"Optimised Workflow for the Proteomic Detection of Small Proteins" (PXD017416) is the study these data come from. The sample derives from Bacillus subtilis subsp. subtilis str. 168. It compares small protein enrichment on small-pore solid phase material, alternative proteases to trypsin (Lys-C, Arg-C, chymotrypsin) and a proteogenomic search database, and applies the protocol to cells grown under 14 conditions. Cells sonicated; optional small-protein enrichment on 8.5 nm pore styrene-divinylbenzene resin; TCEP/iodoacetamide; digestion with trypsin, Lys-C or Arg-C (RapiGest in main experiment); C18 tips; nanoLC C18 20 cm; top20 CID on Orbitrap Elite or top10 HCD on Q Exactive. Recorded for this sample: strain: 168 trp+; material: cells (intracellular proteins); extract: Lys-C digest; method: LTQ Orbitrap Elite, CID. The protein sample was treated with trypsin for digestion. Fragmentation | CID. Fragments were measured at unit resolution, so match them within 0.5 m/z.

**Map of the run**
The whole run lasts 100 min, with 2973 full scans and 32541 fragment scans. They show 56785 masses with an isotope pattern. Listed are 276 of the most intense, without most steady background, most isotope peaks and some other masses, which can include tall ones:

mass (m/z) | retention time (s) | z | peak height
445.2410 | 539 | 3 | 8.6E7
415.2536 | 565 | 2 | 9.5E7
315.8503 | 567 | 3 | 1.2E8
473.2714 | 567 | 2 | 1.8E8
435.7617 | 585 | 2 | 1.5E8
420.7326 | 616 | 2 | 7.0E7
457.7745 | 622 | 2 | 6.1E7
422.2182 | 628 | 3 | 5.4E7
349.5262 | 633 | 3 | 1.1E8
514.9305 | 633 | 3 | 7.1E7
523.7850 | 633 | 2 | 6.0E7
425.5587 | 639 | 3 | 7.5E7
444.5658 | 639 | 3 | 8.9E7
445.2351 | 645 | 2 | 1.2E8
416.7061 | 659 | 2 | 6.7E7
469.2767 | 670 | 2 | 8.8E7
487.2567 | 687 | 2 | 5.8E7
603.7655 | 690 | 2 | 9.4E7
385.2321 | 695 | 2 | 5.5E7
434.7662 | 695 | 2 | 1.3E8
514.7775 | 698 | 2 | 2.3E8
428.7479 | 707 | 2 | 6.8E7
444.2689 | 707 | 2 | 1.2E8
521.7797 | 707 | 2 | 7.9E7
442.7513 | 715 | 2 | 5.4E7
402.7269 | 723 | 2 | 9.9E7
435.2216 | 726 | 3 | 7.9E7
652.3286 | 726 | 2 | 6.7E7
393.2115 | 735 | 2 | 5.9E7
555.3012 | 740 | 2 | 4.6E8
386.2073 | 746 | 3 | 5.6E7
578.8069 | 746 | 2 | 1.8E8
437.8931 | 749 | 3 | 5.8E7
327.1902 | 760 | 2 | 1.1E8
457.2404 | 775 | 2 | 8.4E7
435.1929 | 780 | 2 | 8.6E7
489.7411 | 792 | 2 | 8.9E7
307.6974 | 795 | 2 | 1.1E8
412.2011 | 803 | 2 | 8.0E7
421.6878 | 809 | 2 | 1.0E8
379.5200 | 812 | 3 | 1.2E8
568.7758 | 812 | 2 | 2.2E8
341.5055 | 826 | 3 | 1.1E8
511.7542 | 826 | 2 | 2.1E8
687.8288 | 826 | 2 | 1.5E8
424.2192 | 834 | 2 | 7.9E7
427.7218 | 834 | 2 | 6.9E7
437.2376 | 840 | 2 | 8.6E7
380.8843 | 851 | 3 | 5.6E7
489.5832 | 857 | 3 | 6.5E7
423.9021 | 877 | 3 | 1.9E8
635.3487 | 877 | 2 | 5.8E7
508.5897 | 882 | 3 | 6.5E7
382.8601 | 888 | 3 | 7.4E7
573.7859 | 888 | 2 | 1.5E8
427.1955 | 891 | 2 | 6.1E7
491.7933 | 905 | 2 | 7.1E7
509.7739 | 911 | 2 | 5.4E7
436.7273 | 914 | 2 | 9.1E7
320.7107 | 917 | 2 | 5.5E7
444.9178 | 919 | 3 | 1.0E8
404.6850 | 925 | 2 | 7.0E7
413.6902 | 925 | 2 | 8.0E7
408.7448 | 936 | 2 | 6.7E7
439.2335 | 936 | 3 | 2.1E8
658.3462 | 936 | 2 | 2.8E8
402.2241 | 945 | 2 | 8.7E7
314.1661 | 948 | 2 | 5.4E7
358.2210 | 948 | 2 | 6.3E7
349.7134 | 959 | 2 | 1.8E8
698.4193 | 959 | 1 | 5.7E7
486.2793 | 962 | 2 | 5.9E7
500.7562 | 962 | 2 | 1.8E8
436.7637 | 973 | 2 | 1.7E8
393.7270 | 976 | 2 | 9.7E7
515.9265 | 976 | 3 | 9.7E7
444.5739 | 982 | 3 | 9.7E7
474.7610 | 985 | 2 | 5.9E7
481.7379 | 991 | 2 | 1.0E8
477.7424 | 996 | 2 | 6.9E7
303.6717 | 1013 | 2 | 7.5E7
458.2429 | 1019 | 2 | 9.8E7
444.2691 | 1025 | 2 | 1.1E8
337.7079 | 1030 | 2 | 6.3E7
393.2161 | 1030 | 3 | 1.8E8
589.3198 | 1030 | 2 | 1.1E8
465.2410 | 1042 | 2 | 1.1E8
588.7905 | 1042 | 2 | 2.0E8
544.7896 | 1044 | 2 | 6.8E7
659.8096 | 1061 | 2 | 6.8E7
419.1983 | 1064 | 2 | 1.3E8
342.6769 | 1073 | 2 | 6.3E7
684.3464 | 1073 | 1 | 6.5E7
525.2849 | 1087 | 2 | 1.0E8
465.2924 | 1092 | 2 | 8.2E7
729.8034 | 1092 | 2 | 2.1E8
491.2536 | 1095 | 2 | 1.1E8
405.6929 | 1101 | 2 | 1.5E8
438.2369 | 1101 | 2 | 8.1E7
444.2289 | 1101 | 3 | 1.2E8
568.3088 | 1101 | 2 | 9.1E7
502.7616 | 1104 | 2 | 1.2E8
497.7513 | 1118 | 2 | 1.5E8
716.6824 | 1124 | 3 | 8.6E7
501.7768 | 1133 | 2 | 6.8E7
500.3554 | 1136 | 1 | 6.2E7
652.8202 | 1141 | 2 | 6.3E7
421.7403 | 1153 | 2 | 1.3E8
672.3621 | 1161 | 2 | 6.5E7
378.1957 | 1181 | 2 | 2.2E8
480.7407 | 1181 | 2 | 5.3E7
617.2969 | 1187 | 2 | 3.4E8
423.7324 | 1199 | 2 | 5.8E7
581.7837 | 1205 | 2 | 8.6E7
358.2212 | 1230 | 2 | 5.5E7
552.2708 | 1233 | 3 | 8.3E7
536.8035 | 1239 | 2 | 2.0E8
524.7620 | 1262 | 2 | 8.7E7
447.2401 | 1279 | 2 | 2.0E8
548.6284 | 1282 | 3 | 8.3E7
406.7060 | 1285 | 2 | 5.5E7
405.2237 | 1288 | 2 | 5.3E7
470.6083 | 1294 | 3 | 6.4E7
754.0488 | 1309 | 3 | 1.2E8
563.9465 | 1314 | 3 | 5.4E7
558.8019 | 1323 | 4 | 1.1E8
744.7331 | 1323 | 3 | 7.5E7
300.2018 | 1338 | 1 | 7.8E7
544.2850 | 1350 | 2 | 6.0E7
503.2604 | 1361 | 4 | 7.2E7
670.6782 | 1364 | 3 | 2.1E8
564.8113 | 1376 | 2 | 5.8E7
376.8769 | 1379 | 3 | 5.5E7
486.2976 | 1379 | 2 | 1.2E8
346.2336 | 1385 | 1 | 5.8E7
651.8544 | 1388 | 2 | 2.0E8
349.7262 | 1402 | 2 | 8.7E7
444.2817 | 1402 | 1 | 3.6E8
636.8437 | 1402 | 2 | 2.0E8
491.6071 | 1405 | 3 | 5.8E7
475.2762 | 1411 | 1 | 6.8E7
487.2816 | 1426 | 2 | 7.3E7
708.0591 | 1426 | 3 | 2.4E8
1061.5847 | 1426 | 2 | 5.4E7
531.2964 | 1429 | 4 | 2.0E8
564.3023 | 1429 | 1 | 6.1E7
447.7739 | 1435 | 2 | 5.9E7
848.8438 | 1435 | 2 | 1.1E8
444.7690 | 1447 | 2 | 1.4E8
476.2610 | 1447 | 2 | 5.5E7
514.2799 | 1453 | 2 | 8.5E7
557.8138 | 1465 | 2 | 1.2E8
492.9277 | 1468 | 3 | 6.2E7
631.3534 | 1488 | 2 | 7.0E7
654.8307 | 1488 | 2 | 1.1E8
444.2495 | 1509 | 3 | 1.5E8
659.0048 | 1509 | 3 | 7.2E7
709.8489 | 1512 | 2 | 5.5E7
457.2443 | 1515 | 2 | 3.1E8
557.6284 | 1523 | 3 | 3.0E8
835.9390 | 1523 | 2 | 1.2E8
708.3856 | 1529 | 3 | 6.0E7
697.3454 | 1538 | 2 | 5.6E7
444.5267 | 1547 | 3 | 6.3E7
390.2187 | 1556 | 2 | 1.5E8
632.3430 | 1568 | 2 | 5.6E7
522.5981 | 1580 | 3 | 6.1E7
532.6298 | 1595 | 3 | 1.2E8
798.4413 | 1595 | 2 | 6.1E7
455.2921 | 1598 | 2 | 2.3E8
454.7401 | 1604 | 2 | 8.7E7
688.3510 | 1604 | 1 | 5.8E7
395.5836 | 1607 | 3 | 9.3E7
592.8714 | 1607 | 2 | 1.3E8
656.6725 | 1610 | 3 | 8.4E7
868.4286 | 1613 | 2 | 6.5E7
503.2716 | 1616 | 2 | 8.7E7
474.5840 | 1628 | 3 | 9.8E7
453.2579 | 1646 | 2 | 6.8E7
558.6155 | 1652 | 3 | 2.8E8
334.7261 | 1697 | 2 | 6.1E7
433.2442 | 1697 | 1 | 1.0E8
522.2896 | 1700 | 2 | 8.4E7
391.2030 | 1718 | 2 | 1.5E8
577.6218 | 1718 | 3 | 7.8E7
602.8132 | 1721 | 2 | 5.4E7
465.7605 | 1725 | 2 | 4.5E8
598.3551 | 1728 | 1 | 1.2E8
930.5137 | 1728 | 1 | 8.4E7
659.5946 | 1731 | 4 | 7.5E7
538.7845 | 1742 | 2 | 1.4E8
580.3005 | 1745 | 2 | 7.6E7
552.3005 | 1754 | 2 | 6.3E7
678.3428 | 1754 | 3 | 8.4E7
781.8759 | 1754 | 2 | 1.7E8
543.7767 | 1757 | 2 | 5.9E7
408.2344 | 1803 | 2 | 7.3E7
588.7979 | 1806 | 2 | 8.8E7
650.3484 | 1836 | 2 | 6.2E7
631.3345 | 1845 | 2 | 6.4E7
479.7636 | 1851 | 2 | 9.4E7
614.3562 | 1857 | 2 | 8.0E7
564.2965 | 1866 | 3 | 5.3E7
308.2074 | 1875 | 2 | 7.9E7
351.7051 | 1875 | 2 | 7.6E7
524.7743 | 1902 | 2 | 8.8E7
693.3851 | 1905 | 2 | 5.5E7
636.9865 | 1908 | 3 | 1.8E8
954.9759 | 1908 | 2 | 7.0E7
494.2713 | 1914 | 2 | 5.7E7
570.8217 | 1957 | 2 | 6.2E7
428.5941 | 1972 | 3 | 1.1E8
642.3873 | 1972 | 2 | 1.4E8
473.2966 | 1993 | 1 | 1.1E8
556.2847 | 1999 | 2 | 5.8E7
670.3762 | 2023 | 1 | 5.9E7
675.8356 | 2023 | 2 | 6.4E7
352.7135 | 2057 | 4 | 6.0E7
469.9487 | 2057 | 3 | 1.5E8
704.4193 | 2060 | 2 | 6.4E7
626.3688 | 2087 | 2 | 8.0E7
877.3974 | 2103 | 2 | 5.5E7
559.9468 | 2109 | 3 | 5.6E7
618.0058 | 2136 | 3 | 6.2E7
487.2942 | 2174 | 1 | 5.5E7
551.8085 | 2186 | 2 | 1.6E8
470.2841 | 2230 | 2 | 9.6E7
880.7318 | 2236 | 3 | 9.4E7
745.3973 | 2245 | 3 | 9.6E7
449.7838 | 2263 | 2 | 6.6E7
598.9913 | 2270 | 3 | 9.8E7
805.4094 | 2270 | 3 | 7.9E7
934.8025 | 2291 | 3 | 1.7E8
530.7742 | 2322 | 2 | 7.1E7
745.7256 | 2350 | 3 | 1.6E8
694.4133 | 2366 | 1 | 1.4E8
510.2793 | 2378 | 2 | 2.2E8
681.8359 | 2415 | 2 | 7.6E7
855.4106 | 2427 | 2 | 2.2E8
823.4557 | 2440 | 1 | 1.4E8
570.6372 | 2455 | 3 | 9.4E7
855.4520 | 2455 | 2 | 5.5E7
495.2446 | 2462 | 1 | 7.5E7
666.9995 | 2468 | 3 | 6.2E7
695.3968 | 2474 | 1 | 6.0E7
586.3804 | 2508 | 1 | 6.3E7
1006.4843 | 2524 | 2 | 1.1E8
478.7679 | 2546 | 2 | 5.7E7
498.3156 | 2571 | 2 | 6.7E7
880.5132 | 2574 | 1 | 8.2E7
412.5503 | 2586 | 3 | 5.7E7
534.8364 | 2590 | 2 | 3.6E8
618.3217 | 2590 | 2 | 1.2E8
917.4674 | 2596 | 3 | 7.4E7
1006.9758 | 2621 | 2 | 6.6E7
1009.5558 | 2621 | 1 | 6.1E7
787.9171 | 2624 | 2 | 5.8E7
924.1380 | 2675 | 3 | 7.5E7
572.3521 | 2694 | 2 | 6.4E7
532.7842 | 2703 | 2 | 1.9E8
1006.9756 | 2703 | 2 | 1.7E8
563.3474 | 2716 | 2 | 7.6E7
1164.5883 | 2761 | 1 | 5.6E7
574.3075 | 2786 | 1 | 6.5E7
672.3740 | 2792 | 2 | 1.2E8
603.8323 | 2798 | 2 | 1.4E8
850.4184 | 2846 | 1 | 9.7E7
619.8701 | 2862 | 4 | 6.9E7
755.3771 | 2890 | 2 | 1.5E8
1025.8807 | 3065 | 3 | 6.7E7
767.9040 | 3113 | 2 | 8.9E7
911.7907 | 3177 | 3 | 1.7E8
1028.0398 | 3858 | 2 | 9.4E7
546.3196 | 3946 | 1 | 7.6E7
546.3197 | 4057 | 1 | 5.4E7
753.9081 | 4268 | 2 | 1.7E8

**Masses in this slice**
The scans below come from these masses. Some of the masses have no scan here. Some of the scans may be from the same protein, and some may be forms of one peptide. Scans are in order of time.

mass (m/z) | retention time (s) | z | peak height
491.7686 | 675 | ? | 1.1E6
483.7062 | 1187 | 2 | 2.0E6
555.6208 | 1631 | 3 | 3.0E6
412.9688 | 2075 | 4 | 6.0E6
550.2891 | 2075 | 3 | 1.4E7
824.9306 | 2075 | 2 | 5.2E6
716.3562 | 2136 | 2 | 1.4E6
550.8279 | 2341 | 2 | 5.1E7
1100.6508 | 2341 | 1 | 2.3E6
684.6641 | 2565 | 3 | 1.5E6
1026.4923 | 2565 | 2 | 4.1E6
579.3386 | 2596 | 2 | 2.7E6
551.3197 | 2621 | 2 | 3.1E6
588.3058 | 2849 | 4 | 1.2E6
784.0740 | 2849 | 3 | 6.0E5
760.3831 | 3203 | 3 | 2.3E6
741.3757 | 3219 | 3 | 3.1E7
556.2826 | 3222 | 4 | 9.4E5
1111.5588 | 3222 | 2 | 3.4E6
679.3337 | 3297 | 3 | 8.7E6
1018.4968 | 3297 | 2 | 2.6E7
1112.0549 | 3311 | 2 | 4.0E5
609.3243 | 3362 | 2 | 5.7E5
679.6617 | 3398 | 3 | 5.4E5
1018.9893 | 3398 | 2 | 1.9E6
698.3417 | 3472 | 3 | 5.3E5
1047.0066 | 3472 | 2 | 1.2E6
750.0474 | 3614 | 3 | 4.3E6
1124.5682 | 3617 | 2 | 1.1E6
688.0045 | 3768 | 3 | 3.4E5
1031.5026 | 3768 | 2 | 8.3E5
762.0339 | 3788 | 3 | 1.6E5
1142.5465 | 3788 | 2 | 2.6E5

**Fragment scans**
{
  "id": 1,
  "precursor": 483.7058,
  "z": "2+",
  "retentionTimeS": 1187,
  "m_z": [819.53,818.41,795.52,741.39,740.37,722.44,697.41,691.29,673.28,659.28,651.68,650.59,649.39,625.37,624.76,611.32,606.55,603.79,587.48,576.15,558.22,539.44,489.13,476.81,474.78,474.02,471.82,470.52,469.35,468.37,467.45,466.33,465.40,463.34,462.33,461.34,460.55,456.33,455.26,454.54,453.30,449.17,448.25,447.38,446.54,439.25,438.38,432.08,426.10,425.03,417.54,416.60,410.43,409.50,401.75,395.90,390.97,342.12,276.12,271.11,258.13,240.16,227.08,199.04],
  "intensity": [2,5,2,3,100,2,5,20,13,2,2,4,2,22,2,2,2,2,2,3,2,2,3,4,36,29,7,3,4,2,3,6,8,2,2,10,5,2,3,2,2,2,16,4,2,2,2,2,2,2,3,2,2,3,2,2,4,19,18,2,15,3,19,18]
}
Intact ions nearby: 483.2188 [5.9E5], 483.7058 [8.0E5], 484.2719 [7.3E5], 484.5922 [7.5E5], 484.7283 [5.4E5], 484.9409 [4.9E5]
Assigned peaks:
y2 +EK	276.12
y5 +FSD	625.37
y6 +D	740.37
b2 +(+26)-AE	227.08
b3 +D	342.12
b4 +F	489.13
b5 +S	576.15
b6 +D	691.29
y2-H2O	258.13
b6-H2O	673.28
a2	199.04
parent-H2O++	474.78
y6 13C	741.39
Hits:
1) (+26)-AEDFSDEK | probable
Source protein: UPF0435 protein YfkK (yfkK, O35019)

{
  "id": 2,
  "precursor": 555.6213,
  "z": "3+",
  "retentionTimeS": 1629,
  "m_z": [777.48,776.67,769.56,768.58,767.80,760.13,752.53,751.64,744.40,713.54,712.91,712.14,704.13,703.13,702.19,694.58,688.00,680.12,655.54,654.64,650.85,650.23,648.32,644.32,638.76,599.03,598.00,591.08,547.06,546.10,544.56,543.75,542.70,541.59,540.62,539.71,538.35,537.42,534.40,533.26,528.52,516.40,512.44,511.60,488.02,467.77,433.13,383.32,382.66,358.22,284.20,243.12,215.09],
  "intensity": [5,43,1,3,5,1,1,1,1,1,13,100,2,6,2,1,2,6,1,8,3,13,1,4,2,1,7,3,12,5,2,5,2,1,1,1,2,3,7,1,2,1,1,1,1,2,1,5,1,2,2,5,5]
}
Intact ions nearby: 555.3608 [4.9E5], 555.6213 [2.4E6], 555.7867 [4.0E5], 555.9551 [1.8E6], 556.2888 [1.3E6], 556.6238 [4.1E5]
Assigned peaks:
y8++	547.06
y9++ +T	598.00
y10++ +L	654.64
y11++ +D	712.14
y12++ +E	776.67
b2 +IE	243.12
b3 +D	358.22
a2	215.09
Hits:
1) IEDLTYLHRM(ox)VMK | favoured
2) IEDLTYLHRMVM(ox)K | outside chance
Source protein: UPF0435 protein YfkK (yfkK, O35019)

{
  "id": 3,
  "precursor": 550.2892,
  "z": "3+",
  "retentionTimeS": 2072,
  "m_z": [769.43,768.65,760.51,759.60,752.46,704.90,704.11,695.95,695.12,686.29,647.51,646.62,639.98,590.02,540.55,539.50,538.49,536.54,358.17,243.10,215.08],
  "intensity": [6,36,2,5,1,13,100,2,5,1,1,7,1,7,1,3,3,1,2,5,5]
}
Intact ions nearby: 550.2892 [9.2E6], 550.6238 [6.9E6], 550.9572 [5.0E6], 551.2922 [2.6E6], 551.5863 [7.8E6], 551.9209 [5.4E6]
Assigned peaks:
y9++	590.02
y10++ +L	646.62
y11++ +D	704.11
y12++ +E	768.65
b2 +IE	243.10
b3 +D	358.17
y12-H2O++	759.60
a2	215.08
Hits:
1) IEDLTYLHRMVMK | secure
Source protein: UPF0435 protein YfkK (yfkK, O35019)

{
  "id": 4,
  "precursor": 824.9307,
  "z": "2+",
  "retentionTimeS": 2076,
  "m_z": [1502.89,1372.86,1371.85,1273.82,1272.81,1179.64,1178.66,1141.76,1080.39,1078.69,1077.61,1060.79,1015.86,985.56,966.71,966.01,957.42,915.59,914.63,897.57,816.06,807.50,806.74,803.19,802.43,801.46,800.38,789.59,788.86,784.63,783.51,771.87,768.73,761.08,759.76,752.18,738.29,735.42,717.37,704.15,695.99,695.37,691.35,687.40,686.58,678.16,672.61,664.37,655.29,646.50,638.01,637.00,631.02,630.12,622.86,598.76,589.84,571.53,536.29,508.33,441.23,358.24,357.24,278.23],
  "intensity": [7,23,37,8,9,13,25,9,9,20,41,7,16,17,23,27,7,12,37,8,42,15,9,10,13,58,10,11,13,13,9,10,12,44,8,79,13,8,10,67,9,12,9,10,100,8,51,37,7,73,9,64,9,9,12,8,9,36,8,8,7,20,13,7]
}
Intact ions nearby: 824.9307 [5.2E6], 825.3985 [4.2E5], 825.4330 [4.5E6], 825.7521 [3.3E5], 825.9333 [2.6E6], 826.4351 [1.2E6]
The same neutral mass as scan 3, in a different charge state and at about the same time. Shared peaks include that scan's b3, y9++, y11++ and y12++.
Assigned peaks:
y2 +MK	278.23
y4 +MV	508.33
y5 +R	664.37
y6 +H	801.46
y7 +L	914.63
y8 +Y	1077.61
y9 +T	1178.66
y9++	589.84
y11++ +DL	704.15
y12++ +E	768.73
b3 +IED	358.24
b6 +LTY	735.42
b8 +LH	985.56
b9 +R	1141.76
b9++	571.53
b10 +M	1272.81
b10++	637.00
b11 +V	1371.85
b11++	686.58
b12 +M	1502.89
b12++	752.18
y7-NH3	897.57
y8-NH3	1060.79
b6-H2O	717.37
a8	957.42
y10++ or y5-H2O	646.50
parent-H2O++	816.06
y6 13C	802.43
y7 13C	915.59
y8 13C	1078.69
y9 13C	1179.64
b11 13C	1372.86
Hits:
1) IEDLTYLHRMVMK | secure
Source protein: UPF0435 protein YfkK (yfkK, O35019)

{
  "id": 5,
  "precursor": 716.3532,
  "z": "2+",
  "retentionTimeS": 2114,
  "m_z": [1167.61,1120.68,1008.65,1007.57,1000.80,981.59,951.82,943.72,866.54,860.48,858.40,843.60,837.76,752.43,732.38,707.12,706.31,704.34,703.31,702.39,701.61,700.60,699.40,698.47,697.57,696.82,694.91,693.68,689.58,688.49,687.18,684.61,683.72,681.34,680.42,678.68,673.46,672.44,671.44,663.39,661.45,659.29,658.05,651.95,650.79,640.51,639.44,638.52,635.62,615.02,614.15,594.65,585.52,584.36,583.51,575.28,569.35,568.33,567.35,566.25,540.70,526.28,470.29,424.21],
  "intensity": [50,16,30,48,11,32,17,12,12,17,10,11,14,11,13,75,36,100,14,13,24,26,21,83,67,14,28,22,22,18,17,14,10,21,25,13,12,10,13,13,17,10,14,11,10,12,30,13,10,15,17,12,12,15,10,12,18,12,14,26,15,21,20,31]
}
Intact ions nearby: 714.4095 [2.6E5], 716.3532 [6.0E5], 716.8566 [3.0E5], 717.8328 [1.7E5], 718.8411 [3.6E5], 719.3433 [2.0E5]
Assigned peaks:
y4	526.28
y5 +I	639.44
y6 +I	752.43
y7 +N	866.54
y8 +D	981.59
y10 +SV	1167.61
y10++	584.36
b5	566.25
b6 +N	680.42
parent-H2O++	707.12
y5 13C	640.51
Hits:
1) YTSVDNIIYDTK | secure
Source protein: Lipoteichoic acid synthase 1 (ltaS1, Q797B3)

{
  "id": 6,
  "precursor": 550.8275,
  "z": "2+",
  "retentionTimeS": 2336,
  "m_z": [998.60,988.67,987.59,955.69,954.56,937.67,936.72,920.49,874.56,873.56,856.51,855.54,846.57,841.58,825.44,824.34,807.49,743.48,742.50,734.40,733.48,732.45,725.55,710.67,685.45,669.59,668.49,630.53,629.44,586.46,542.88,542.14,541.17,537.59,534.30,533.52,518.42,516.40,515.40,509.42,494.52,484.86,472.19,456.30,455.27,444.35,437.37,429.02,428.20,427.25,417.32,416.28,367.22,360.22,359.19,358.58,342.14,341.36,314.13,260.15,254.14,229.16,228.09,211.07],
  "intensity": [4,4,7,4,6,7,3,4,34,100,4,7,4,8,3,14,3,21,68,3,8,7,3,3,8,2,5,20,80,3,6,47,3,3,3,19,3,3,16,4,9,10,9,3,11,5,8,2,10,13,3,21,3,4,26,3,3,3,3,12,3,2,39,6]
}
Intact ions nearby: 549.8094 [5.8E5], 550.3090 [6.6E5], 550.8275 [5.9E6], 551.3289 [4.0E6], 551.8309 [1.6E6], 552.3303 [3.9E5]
Assigned peaks:
y2 +IK	260.15
y4 +GV	416.28
y5 +V	515.40
y6 +N	629.44
y7 +L	742.50
y8 +M	873.56
y8++	437.37
y9 +N	987.59
y9++	494.52
b2 +LN	228.09
b4 +ML	472.19
b5 +N	586.46
b6 +V	685.45
b8 +GV	841.58
b9 +I	954.56
y8-H2O	855.54
b2-NH3	211.07
b3-NH3	342.14
b4-NH3	455.27
a4	444.35
b3 or y3	359.19
parent-H2O++	542.14
y4 13C	417.32
b4-NH3 13C	456.30
y5 13C	516.40
y6 13C	630.53
y7 13C	743.48
y8 13C	874.56
b9 13C	955.69
y9 13C	988.67
Hits:
1) LNMLNVGVIK | secure
Source protein: UPF0435 protein YfkK (yfkK, O35019)

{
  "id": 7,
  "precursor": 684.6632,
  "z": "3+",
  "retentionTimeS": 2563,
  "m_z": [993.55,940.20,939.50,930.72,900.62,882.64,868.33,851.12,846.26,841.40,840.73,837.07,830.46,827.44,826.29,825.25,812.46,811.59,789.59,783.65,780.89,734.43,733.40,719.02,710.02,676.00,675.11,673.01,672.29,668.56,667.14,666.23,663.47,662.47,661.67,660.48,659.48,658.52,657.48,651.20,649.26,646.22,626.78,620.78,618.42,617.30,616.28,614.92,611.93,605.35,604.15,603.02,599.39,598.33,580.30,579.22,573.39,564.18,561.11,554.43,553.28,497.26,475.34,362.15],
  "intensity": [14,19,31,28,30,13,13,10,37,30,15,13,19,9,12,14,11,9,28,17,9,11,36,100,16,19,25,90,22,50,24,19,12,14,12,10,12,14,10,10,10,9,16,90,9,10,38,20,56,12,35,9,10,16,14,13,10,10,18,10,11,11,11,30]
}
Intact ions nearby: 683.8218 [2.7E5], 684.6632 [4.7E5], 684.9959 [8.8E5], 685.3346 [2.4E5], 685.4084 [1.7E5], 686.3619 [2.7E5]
Assigned peaks:
y3 +SQK	362.15
y4 +I	475.34
y6 +EE	733.40
y8 +M(ox)I	993.55
y10++ +TQ	611.93
y11++ +L	668.56
y12++ +T	719.02
y13++ +E	783.65
y16++ +PNT	939.50
b6	616.28
b8 +TL	830.46
b14++	789.59
y5 or b11++	604.15
y7 or b15++	846.26
b6 13C	617.30
y6 13C	734.43
Hits:
1) SSPNTETLTQM(ox)IEEISQK | secure
Source protein: UPF0435 protein YfkK (yfkK, O35019)

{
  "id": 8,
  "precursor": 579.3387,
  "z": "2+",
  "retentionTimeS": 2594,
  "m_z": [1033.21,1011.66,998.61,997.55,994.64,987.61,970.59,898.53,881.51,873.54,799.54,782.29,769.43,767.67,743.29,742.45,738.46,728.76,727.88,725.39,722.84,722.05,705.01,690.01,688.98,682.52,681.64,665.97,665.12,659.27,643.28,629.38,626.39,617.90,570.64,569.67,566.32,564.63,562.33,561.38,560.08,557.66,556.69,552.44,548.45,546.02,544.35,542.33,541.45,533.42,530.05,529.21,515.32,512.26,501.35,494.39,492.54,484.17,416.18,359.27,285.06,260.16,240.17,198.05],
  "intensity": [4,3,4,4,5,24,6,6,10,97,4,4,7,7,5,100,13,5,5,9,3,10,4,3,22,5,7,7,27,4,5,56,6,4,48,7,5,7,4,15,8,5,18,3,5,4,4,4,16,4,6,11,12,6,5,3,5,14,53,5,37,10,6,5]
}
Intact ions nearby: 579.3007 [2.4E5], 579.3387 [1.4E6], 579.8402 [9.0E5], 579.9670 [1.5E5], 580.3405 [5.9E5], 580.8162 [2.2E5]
Assigned peaks:
y2 +IK	260.16
y3 +V	359.27
y5 +VG	515.32
y6 +N	629.38
y7 +L	742.45
y8 +M	873.54
y9 +N	987.61
b2 +(cam)-LN	285.06
b4 +ML	529.21
b5 +N	643.28
b8 +VGV	898.53
b9 +I	1011.66
y9-NH3	970.59
b4-NH3	512.26
b7-NH3	782.29
b8-NH3	881.51
a4	501.35
b3 or y4	416.18
y7-NH3 or b6-NH3	725.39
parent-H2O++	570.64
y7 13C	743.29
Hits:
1) (cam)-LNMLNVGVIK | uncertain
Source protein: UPF0435 protein YfkK (yfkK, O35019), if the peptide is right

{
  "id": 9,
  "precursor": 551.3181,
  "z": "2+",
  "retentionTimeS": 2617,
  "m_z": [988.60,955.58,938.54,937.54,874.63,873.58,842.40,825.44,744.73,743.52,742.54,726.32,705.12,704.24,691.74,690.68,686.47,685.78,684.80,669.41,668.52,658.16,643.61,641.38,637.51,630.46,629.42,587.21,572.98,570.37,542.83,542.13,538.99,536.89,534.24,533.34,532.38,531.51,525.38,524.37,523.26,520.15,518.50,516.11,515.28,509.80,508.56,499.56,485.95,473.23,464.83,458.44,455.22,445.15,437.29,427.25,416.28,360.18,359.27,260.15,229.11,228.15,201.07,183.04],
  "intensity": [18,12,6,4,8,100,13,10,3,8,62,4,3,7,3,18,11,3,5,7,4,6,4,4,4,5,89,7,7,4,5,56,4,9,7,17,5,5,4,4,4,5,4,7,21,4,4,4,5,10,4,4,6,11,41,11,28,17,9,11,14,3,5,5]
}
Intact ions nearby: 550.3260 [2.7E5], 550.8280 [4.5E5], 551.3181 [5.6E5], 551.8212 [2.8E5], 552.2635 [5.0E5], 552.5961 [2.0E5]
Compared with scan 6, the neutral mass is about 0.98 Da heavier. Recurring here: that scan's y2, y4, y5, y6, y7, y8 and y8++.
Assigned peaks:
y2 +IK	260.15
y3 +V	359.27
y4 +G	416.28
y5 +V	515.28
y6 +N	629.42
y7 +L	742.54
y8 +M	873.58
y8++	437.29
y9 +N(deam)	988.60
b2 +LN(deam)	229.11
b3 +M	360.18
b4 +L	473.23
b5 +N	587.21
b6 +V	686.47
b8 +GV	842.40
b9 +I	955.58
b4-H2O	455.22
b5-NH3	570.37
b6-NH3	669.41
b7-NH3	726.32
b8-NH3	825.44
b9-H2O	937.54
b9-NH3	938.54
a2	201.07
parent-H2O++	542.13
y5 13C	516.11
y6 13C	630.46
y8 13C	874.63
Hits:
1) LN(deam)MLNVGVIK | secure
Source protein: UPF0435 protein YfkK (yfkK, O35019)

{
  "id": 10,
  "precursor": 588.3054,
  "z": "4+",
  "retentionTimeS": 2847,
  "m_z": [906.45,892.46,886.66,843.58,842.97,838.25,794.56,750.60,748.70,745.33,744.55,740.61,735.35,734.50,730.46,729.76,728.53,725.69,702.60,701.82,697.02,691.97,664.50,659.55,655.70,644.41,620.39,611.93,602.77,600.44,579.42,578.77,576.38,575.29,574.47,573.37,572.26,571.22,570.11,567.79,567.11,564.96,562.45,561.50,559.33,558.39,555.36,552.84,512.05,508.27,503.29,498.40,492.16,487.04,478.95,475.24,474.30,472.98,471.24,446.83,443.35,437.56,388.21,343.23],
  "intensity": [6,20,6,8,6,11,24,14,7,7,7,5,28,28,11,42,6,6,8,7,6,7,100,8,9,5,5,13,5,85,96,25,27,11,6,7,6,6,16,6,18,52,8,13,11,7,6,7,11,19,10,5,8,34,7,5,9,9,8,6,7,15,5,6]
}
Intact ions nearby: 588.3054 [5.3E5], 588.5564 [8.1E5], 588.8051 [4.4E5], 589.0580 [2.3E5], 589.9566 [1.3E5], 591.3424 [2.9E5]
Assigned peaks:
y4	503.29
y8++	472.98
y10++ +IA	564.96
y11++ +A	600.44
y12++ +Q	664.50
y13++ +M	729.76
y13+++	487.04
y14++ +E	794.56
y15++ +S	838.25
y15+++	559.33
y16++ +P	886.66
b4	492.16
b5 +S	579.42
b8 +PSE	892.46
b10++ +MQ	576.38
b11++ +A	611.93
b4-H2O	474.30
Hits:
1) KESFSPSEMQAIAQELASLRK | secure
Source protein: UPF0435 protein YfkK (yfkK, O35019)

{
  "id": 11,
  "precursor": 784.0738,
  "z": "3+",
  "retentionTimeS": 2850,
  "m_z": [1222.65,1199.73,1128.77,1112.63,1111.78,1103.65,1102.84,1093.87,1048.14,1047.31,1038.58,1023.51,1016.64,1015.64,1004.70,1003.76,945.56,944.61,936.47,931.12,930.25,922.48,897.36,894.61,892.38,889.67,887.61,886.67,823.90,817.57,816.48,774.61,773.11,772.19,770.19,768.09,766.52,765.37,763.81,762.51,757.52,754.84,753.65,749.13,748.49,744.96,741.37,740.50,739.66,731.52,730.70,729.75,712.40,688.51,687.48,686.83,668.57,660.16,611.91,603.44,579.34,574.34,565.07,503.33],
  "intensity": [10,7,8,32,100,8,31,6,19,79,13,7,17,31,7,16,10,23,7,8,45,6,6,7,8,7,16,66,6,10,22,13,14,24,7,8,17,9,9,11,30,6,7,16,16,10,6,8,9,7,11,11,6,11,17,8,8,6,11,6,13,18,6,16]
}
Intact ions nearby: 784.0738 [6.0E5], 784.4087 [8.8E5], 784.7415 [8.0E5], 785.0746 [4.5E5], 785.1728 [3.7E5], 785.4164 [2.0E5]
The same neutral mass as scan 10, in a different charge state and at about the same time. The peaks in common include scan 10's b5, b8, b11++, y4, y10++ and y16++.
Assigned peaks:
y4	503.33
y5 +A	574.34
y6 +L	687.48
y7 +E	816.48
y8 +Q	944.61
y9 +A	1015.64
y10 +I	1128.77
y10++	565.07
y11 +A	1199.73
y16++	886.67
y17++ +S	930.25
y18++ +F	1003.76
y19++ +S	1047.31
y20++ +E	1111.78
b5	579.34
b8 +PSE	892.38
b9 +M	1023.51
b11 +QA	1222.65
b11++	611.91
b12++ +I	668.57
b14++ +AQ	768.09
b20++	1102.84
y7 13C	817.57
y8 13C	945.56
y9 13C	1016.64
Hits:
1) KESFSPSEMQAIAQELASLRK | secure
Source protein: UPF0435 protein YfkK (yfkK, O35019)

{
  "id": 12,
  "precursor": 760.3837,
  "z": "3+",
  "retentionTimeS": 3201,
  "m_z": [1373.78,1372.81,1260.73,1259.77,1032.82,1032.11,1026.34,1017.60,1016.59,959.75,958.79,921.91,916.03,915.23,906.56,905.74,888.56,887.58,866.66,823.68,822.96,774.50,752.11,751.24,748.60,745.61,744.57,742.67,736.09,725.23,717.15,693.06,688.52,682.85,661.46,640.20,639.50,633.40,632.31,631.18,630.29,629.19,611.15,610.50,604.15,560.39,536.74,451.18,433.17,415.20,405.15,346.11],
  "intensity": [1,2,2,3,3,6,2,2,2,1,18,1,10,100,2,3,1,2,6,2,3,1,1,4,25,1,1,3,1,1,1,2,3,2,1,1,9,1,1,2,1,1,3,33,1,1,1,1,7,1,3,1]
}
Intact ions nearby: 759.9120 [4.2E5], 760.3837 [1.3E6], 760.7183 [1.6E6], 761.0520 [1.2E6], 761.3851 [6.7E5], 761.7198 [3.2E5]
Assigned peaks: no assignments
Hits: not identified

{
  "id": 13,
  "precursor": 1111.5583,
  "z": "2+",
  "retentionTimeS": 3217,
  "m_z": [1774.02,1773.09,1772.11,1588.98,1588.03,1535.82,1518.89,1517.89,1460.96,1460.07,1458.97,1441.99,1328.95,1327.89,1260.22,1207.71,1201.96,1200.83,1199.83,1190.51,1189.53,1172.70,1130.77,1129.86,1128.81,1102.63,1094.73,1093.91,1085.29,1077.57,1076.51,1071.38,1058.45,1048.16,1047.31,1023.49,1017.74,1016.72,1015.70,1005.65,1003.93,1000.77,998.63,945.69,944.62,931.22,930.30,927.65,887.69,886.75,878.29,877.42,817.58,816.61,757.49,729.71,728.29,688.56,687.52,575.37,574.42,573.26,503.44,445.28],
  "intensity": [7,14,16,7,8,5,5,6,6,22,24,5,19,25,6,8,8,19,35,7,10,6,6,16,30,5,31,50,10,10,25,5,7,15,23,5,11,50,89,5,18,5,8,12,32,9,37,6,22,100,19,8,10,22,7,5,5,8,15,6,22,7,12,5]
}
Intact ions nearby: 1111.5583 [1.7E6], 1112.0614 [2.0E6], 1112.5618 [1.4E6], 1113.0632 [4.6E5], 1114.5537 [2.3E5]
Compared with scan 11, this peptide measures about 128.10 Da lighter. The peaks in common include that scan's y8, y9, y10, y11, y16++, y17++, y18++ and y19++.
Assigned peaks:
y4	503.44
y5 +A	574.42
y6 +L	687.52
y7 +E	816.61
y8 +Q	944.62
y9 +A	1015.70
y10 +I	1128.81
y11 +A	1199.83
y12 +Q	1327.89
y13 +M	1458.97
y14 +E	1588.03
y16 +PS	1772.11
y16++	886.75
y17++ +S	930.30
y18++ +F	1003.93
y19++ +S	1047.31
b9	1023.49
b11 +AI	1207.71
b14 +AQE	1535.82
y8-NH3	927.65
y9-NH3	998.63
y13-NH3	1441.99
b8-H2O	877.42
b9-H2O	1005.65
b10-H2O	1076.51
b14-H2O	1517.89
parent-H2O++	1102.63
y5 13C	575.37
y6 13C	688.56
y7 13C	817.58
y8 13C	945.69
y9 13C	1016.72
y10 13C	1129.86
y11 13C	1200.83
y12 13C	1328.95
y13 13C	1460.07
y14 13C	1588.98
y16 13C	1773.09
Hits:
1) ESFSPSEMQAIAQELASLRK | secure
Source protein: UPF0435 protein YfkK (yfkK, O35019)

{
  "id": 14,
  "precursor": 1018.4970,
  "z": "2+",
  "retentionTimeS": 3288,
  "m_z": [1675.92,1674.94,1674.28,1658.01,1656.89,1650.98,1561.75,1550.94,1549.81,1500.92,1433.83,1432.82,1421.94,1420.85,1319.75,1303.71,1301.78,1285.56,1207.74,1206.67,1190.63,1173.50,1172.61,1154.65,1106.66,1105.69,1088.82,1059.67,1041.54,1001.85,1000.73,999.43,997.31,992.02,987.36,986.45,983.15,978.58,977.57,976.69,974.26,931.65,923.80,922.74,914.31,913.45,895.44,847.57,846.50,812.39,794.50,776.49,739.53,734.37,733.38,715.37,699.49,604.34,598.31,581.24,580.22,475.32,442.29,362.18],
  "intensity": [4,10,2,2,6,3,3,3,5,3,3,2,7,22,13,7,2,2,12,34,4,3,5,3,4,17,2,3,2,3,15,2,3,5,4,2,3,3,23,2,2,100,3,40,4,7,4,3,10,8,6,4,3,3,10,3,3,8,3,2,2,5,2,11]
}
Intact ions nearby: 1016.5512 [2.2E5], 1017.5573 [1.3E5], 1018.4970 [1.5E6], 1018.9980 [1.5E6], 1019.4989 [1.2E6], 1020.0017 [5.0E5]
Against scan 7, the neutral mass is about 15.99 Da lighter. The peaks in common include scan 7's y3, y4 and y6. Shifted by that mass, divided by the ion's charge: that scan's y8 to 977.57, y16++ to 931.65.
Assigned peaks:
y3 +SQK	362.18
y4 +I	475.32
y5 +E	604.34
y6 +E	733.38
y7 +I	846.50
y8 +M	977.57
y9 +Q	1105.69
y10 +T	1206.67
y11 +L	1319.75
y12 +T	1420.85
y13 +E	1549.81
y14 +T	1650.98
y16++ +PN	931.65
b10	1059.67
b11 +M	1190.63
b12 +I	1303.71
b13 +E	1432.82
b14 +E	1561.75
b15 +I	1674.94
y6-H2O	715.37
y11-H2O	1301.78
y16-H2O++	922.74
b6-H2O	598.31
b7-H2O	699.49
b8-H2O	812.39
b9-H2O	913.45
b10-H2O	1041.54
b11-H2O	1172.61
b15-H2O	1656.89
y6 13C	734.37
y7 13C	847.57
b9-H2O 13C	914.31
y8 13C	978.58
y9 13C	1106.66
y10 13C	1207.74
y12 13C	1421.94
y13 13C	1550.94
b15-H2O 13C	1658.01
b15 13C	1675.92
Hits:
1) SSPNTETLTQMIEEISQK | secure
Source protein: UPF0435 protein YfkK (yfkK, O35019)

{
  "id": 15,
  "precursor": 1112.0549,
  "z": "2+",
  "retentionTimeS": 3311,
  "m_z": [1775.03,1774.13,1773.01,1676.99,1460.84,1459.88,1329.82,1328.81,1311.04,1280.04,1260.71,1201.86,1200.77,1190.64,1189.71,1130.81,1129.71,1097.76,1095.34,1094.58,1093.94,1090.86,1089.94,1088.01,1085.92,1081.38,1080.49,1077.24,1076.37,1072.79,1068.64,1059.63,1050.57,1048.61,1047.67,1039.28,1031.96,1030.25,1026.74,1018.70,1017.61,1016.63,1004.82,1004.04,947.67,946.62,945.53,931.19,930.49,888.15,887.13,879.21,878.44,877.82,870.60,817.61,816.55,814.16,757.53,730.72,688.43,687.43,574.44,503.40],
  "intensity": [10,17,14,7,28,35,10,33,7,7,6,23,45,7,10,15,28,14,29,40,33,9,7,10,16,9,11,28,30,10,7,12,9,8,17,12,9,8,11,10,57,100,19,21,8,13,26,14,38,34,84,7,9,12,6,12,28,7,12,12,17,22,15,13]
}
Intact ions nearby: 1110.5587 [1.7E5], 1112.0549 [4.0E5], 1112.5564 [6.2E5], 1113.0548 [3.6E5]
Against scan 13, the neutral mass is about 0.99 Da heavier. Shared peaks include scan 13's y4, y5, y6, y7, y16++, y17++, y18++ and y19++.
Assigned peaks:
y4	503.40
y5 +A	574.44
y6 +L	687.43
y7 +E	816.55
y8 +Q(deam)	945.53
y9 +A	1016.63
y10 +I	1129.71
y11 +A	1200.77
y12 +Q	1328.81
y13 +M	1459.88
y13++	730.72
y16 +PSE	1773.01
y16++	887.13
y17++ +S	930.49
y18++ +F	1004.04
y19++ +S	1047.67
b10	1094.58
b12-H2O	1260.71
y7 13C	817.61
y8 13C	946.62
y9 13C	1017.61
y10 13C	1130.81
y11 13C	1201.86
y12 13C	1329.82
y13 13C	1460.84
y16 13C	1774.13
Hits:
1) ESFSPSEMQAIAQ(deam)ELASLRK | probable
Source protein: UPF0435 protein YfkK (yfkK, O35019)

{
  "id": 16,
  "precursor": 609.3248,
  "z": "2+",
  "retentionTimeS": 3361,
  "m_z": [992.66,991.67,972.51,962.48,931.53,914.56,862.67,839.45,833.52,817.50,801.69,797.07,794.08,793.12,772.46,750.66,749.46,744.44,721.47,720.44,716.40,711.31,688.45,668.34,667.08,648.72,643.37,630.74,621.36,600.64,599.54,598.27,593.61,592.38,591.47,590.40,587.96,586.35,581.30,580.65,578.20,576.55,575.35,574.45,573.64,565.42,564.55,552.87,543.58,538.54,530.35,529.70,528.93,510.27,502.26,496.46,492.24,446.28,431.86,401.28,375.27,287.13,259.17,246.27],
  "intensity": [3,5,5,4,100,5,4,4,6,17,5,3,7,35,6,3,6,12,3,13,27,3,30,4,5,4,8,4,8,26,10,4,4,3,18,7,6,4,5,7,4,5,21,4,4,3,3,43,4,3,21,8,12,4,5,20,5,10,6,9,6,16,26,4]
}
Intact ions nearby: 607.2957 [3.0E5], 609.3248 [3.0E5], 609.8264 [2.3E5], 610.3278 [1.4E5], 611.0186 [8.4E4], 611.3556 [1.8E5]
Assigned peaks:
y2 +VK	246.27
y3 +E	375.27
y4 +A	446.28
y5 +E	575.35
y6 +I	688.45
y7 +E	817.50
y8 +N	931.53
b2 +(+26)-LF	287.13
b3 +N	401.28
b4 +E	530.35
b5 +I	643.37
b6 +E	772.46
b8 +AE	972.51
y8-NH3	914.56
a2	259.17
a4	502.26
a6	744.44
parent-H2O++	600.64
y5 13C	576.55
Hits:
1) (+26)-LFNEIEAEVK | favoured
Source protein: Biotin carboxyl carrier protein of acetyl-CoA carboxylase (accB, P49786), if the peptide is right

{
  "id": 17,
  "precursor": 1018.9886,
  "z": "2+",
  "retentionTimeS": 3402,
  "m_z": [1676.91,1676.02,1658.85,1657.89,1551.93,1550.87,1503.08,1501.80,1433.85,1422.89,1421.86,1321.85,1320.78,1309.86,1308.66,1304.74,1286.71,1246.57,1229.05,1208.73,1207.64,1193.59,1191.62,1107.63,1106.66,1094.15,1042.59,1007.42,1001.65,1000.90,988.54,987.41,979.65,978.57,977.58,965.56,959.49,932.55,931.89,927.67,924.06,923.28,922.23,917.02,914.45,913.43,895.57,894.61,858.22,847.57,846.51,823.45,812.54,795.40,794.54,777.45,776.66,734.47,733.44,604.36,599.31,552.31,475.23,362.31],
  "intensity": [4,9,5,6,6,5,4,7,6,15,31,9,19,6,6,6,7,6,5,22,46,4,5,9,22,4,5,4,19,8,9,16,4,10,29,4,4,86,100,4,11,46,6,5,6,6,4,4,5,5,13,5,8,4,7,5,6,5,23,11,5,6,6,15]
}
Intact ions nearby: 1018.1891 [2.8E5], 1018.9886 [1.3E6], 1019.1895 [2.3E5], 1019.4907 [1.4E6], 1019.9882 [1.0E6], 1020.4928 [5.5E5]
Compared with scan 14, this peptide measures about 0.98 Da heavier. Shared peaks include scan 14's y3, y4, y5, y6, y7, y8 and y16++.
Assigned peaks:
y3 +SQK	362.31
y4 +I	475.23
y5 +E	604.36
y6 +E	733.44
y7 +I	846.51
y8 +M	977.58
y9 +Q(deam)	1106.66
y10 +T	1207.64
y11 +L	1320.78
y12 +T	1421.86
y13 +E	1550.87
y16++ +PNT	931.89
b11	1191.62
b12 +I	1304.74
b13 +E	1433.85
b15 +EI	1676.02
y8-H2O	959.49
y16-H2O++	923.28
b6-NH3	599.31
b8-H2O	812.54
b9-H2O	913.43
b10-H2O	1042.59
b12-H2O	1286.71
b15-H2O	1657.89
y6 13C	734.47
y7 13C	847.57
y8 13C	978.57
y9 13C	1107.63
y10 13C	1208.73
y11 13C	1321.85
y12 13C	1422.89
y13 13C	1551.93
b15 13C	1676.91
Hits:
1) SSPNTETLTQ(deam)MIEEISQK | secure
Source protein: UPF0435 protein YfkK (yfkK, O35019)

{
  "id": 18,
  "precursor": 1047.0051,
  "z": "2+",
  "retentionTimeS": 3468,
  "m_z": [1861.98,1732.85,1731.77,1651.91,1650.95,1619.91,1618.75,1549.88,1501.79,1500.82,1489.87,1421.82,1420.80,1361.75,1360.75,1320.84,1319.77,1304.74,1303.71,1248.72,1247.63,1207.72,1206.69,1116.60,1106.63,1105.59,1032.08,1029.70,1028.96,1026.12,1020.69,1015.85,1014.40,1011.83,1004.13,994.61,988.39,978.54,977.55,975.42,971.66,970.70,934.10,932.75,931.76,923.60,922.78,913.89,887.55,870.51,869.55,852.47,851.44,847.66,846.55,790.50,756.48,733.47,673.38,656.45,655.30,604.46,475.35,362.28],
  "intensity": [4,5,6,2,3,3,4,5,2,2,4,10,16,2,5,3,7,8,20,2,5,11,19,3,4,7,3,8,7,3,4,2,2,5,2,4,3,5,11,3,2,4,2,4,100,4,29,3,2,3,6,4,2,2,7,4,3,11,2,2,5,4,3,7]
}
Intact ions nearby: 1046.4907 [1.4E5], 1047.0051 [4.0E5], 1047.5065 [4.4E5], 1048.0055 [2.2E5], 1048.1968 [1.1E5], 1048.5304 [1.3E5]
Compared with scan 14, the neutral mass is about 57.02 Da heavier. Shared peaks include scan 14's y8, y9, y10, y11, y12, y13, y14 and y16++. Shifted by that mass: that scan's b10 to 1116.60, b11 to 1247.63, b12 to 1360.75, b13 to 1489.87, b14 to 1618.75.
Assigned peaks:
y3 +SQK	362.28
y4 +I	475.35
y5 +E	604.46
y6 +E	733.47
y7 +I	846.55
y8 +M	977.55
y9 +Q	1105.59
y10 +T	1206.69
y11 +L	1319.77
y12 +T	1420.80
y13 +E	1549.88
y14 +T	1650.95
y16 +PN	1861.98
y16++	931.76
b6	673.38
b8 +TL	887.55
b9 +T	988.39
b10 +Q	1116.60
b11 +M	1247.63
b12 +I	1360.75
b13 +E	1489.87
b14 +E	1618.75
b15 +I	1731.77
y16-H2O++	922.78
b6-H2O	655.30
b7-H2O	756.48
b8-H2O	869.55
y7 13C	847.66
y8 13C	978.54
y9 13C	1106.63
y10 13C	1207.72
b11 13C	1248.72
y11 13C	1320.84
b12 13C	1361.75
y12 13C	1421.82
b14 13C	1619.91
y14 13C	1651.91
b15 13C	1732.85
Hits:
1) (cam)-SSPNTETLTQMIEEISQK | favoured
Source protein: UPF0435 protein YfkK (yfkK, O35019), if the peptide is right

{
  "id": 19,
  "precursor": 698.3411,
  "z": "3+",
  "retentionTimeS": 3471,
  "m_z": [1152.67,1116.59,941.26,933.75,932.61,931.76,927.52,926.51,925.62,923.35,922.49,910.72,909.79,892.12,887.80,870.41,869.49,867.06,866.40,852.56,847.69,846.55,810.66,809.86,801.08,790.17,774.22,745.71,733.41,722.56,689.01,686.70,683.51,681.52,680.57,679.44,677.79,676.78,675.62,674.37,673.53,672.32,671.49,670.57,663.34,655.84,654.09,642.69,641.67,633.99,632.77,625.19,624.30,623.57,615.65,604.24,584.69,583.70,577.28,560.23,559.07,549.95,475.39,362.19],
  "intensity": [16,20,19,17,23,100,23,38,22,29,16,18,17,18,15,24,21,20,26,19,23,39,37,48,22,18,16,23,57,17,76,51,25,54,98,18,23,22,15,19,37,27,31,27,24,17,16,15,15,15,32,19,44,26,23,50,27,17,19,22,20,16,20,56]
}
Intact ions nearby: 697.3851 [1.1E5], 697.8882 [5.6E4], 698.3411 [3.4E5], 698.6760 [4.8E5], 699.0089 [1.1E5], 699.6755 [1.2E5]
Against scan 14, the neutral mass is about 57.02 Da heavier. The peaks in common include that scan's y3, y4, y6, y7 and y16++. Shifted by that mass: scan 14's b10 to 1116.59.
Assigned peaks:
y3 +SQK	362.19
y4 +I	475.39
y6 +EE	733.41
y7 +I	846.55
y16++	931.76
b6	673.53
b7 +T	774.22
b10 +LTQ	1116.59
b10++	559.07
b11++ +M	624.30
b13++ +IE	745.71
b14++ +E	809.86
b15++ +I	866.40
b8-H2O	869.49
b8-NH3	870.41
b10-H2O++	549.95
b14-H2O++	801.08
y5 or y10++	604.24
b6 13C	674.37
y7 13C	847.69
Hits:
1) (cam)-SSPNTETLTQMIEEISQK | uncertain
2) SSPNTE(cam)TLTQMIEEISQK | outside chance
Source protein: UPF0435 protein YfkK (yfkK, O35019), if the peptide is right

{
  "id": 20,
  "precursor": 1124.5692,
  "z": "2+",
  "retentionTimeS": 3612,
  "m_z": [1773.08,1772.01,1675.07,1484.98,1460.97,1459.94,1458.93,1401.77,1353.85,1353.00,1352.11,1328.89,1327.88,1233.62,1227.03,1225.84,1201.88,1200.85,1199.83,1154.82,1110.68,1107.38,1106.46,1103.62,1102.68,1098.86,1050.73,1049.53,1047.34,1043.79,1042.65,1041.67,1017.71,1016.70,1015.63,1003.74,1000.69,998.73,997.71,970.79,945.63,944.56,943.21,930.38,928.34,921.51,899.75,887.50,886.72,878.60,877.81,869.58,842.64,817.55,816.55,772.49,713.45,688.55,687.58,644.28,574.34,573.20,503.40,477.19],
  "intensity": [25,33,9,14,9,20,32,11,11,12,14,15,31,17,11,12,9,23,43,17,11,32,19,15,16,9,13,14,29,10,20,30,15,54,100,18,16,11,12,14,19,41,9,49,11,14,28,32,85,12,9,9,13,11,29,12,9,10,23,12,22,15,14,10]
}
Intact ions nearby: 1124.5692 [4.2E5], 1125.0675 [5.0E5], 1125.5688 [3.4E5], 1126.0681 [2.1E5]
Against scan 13, the neutral mass is about 26.02 Da heavier. Shared peaks include that scan's y11, y12, y13, y16, y16++, y17++, y18++ and y19++. Shifted by that mass: scan 13's b9 to 1049.53, b11 to 1233.62.
Assigned peaks:
y4	503.40
y6 +LA	687.58
y7 +E	816.55
y8 +Q	944.56
y9 +A	1015.63
y11 +AI	1199.83
y12 +Q	1327.88
y13 +M	1458.93
y15 +SE	1675.07
y16 +P	1772.01
y16++	886.72
y17++ +S	930.38
y18++ +F	1003.74
y19++ +S	1047.34
b4	477.19
b8	921.51
b9 +Q	1049.53
b11 +AI	1233.62
y9-H2O	997.71
b7-H2O	772.49
b5 or y5	574.34
y6 13C	688.55
y7 13C	817.55
y8 13C	945.63
y9 13C	1016.70
y11 13C	1200.85
y12 13C	1328.89
y13 13C	1459.94
y16 13C	1773.08
Hits:
1) (+26)-ESFSPSEMQAIAQELASLRK | probable
Source protein: UPF0435 protein YfkK (yfkK, O35019)

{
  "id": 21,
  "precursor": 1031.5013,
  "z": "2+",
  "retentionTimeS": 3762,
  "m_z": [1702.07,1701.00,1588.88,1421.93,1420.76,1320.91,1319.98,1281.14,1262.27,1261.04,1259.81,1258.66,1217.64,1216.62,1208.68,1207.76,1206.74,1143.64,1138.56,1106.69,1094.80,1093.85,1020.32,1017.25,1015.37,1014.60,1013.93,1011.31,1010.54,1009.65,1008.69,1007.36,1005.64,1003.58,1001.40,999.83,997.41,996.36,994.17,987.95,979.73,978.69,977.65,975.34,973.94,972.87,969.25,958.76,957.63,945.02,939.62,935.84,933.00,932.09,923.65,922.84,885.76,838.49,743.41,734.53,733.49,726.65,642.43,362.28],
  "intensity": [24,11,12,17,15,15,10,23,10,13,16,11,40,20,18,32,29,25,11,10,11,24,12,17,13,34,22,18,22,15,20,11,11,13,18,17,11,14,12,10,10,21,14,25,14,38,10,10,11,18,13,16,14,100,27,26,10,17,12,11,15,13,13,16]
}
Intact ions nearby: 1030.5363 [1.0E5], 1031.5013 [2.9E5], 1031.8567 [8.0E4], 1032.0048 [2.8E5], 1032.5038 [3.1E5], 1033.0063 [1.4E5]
Against scan 14, the neutral mass is about 26.01 Da heavier. Shared peaks include scan 14's y3, y6, y8, y10 and y12. Shifted by that mass: scan 14's b11 to 1216.62, b15 to 1701.00.
Assigned peaks:
y3 +SQK	362.28
y6 +EEI	733.49
y8 +MI	977.65
y10 +TQ	1206.74
y12 +TL	1420.76
b6	642.43
b7 +T	743.41
b9 +LT	957.63
b11 +QM	1216.62
b15	1701.00
b8-H2O	838.49
Hits:
1) (+26)-SSPNTETLTQMIEEISQK | favoured
Source protein: UPF0435 protein YfkK (yfkK, O35019), if the peptide is right

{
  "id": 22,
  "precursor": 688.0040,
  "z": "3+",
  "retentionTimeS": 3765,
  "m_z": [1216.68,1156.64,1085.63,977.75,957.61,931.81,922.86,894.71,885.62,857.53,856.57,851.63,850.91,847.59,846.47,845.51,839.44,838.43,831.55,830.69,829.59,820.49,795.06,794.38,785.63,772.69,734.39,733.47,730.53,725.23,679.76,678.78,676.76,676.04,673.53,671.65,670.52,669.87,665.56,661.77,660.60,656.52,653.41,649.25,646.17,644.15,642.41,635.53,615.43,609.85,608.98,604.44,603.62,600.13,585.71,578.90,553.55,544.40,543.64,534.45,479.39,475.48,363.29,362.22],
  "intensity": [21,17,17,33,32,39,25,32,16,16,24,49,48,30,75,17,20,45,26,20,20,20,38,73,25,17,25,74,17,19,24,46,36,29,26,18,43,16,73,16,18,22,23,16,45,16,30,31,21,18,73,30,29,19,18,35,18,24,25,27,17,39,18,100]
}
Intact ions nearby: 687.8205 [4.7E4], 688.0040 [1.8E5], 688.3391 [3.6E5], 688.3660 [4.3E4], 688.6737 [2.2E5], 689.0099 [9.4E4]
Relative to scan 14, this peptide measures about 26.01 Da heavier. Recurring here: that scan's y3, y4, y5, y6, y7, y8 and y16++. Shifted by that mass: scan 14's b10 to 1085.63, b11 to 1216.68.
Assigned peaks:
y3 +SQK	362.22
y4 +I	475.48
y5 +E	604.44
y6 +E	733.47
y7 +I	846.47
y8 +M	977.75
y9++ +Q	553.55
y11++ +LT	660.60
y16++	931.81
b6	642.41
b8 +TL	856.57
b9 +T	957.61
b9++	479.39
b10 +Q	1085.63
b10++	543.64
b11 +M	1216.68
b11++	608.98
b12++ +I	665.56
b14++ +EE	794.38
b15++ +I	850.91
b16++ +S	894.71
y7-NH3	829.59
b10-H2O++	534.45
b11-H2O++	600.13
b12-H2O++	656.52
b14-H2O++	785.63
b16-H2O++	885.62
y3 13C	363.29
y6 13C	734.39
y7 13C	847.59
b8 13C	857.53
Hits:
1) (+26)-SSPNTETLTQMIEEISQK | uncertain
Source protein: UPF0435 protein YfkK (yfkK, O35019), if the peptide is right

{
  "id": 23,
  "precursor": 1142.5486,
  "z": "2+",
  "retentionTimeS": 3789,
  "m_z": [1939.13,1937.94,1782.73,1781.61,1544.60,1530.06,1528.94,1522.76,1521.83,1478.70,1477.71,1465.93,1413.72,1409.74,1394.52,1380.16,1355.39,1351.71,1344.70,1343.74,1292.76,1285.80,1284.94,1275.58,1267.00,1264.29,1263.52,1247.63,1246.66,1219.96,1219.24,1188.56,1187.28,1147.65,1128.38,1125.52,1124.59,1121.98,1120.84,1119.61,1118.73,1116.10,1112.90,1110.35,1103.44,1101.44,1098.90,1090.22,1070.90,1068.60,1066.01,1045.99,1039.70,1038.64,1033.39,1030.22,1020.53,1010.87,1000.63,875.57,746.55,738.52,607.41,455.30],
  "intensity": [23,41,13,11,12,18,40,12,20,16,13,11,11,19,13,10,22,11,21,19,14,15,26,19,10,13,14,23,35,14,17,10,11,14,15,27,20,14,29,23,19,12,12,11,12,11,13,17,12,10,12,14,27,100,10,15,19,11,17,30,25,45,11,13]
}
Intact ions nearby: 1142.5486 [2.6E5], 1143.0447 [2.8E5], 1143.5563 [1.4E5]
Assigned peaks:
y7	746.55
y8 +E	875.57
y9 +Y	1038.64
y12 +EFV	1413.72
y13 +D	1528.94
b4	455.30
b9	1000.63
b10 +F	1147.65
b11 +V	1246.66
b12 +Y	1409.74
b17	1937.94
y9-H2O	1020.53
b7-H2O	738.52
a10 or y10-H2O	1119.61
y9 13C	1039.70
b11 13C	1247.63
y13 13C	1530.06
b17 13C	1939.13
Hits:
1) (+26)-AIDESTIDEFVYENEGVSLK | probable
Source protein: Biotin carboxyl carrier protein of acetyl-CoA carboxylase (accB, P49786)

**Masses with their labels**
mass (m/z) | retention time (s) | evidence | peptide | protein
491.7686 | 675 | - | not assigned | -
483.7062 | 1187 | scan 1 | (+26)-AEDFSDEK | yfkK
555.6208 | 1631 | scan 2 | IEDLTYLHRM(ox)VMK (site uncertain) | yfkK
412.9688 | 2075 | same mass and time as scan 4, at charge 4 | IEDLTYLHRMVMK | yfkK
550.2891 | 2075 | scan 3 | IEDLTYLHRMVMK | yfkK
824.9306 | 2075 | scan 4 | IEDLTYLHRMVMK | yfkK
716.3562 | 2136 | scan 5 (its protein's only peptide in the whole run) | YTSVDNIIYDTK | ltaS1 (rests on one peptide)
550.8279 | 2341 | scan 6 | LNMLNVGVIK | yfkK
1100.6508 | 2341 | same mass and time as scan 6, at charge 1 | LNMLNVGVIK | yfkK
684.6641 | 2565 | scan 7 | SSPNTETLTQM(ox)IEEISQK | yfkK
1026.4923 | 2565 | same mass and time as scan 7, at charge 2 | SSPNTETLTQM(ox)IEEISQK | yfkK
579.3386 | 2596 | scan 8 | (cam)-LNMLNVGVIK (only a guess) | yfkK, if the peptide is right
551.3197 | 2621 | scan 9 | LN(deam)MLNVGVIK | yfkK
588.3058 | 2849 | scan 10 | KESFSPSEMQAIAQELASLRK | yfkK
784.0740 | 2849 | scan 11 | KESFSPSEMQAIAQELASLRK | yfkK
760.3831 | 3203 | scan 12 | not assigned | -
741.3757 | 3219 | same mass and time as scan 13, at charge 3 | ESFSPSEMQAIAQELASLRK | yfkK
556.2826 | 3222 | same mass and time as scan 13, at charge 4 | ESFSPSEMQAIAQELASLRK | yfkK
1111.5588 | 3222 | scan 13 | ESFSPSEMQAIAQELASLRK | yfkK
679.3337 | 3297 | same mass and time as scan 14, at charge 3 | SSPNTETLTQMIEEISQK | yfkK
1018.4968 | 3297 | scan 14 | SSPNTETLTQMIEEISQK | yfkK
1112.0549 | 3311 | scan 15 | ESFSPSEMQAIAQ(deam)ELASLRK | yfkK
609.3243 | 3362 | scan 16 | (+26)-LFNEIEAEVK (uncertain) | accB, if the peptide is right
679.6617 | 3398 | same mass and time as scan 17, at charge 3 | SSPNTETLTQ(deam)MIEEISQK | yfkK
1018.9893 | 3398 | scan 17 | SSPNTETLTQ(deam)MIEEISQK | yfkK
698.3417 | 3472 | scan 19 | (cam)-SSPNTETLTQMIEEISQK (uncertain) | yfkK, if the peptide is right
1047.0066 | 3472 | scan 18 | (cam)-SSPNTETLTQMIEEISQK (uncertain) | yfkK, if the peptide is right
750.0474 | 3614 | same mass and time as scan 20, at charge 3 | (+26)-ESFSPSEMQAIAQELASLRK | yfkK
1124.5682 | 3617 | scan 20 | (+26)-ESFSPSEMQAIAQELASLRK | yfkK
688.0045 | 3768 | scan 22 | (+26)-SSPNTETLTQMIEEISQK (uncertain) | yfkK, if the peptide is right
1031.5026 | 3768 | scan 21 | (+26)-SSPNTETLTQMIEEISQK (uncertain) | yfkK, if the peptide is right
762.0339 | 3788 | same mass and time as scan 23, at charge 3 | (+26)-AIDESTIDEFVYENEGVSLK | accB
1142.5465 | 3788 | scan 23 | (+26)-AIDESTIDEFVYENEGVSLK | accB

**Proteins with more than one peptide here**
- Scans 1, 2, 3, 4, 6, 7, 9, 10, 11, 13, 14, 15, 17 and 20: 6 peptides of UPF0435 protein YfkK (yfkK, O35019). These scans cover residues 2-71 of its 71 residues. Scans 8, 18, 19, 21 and 22 may belong here too.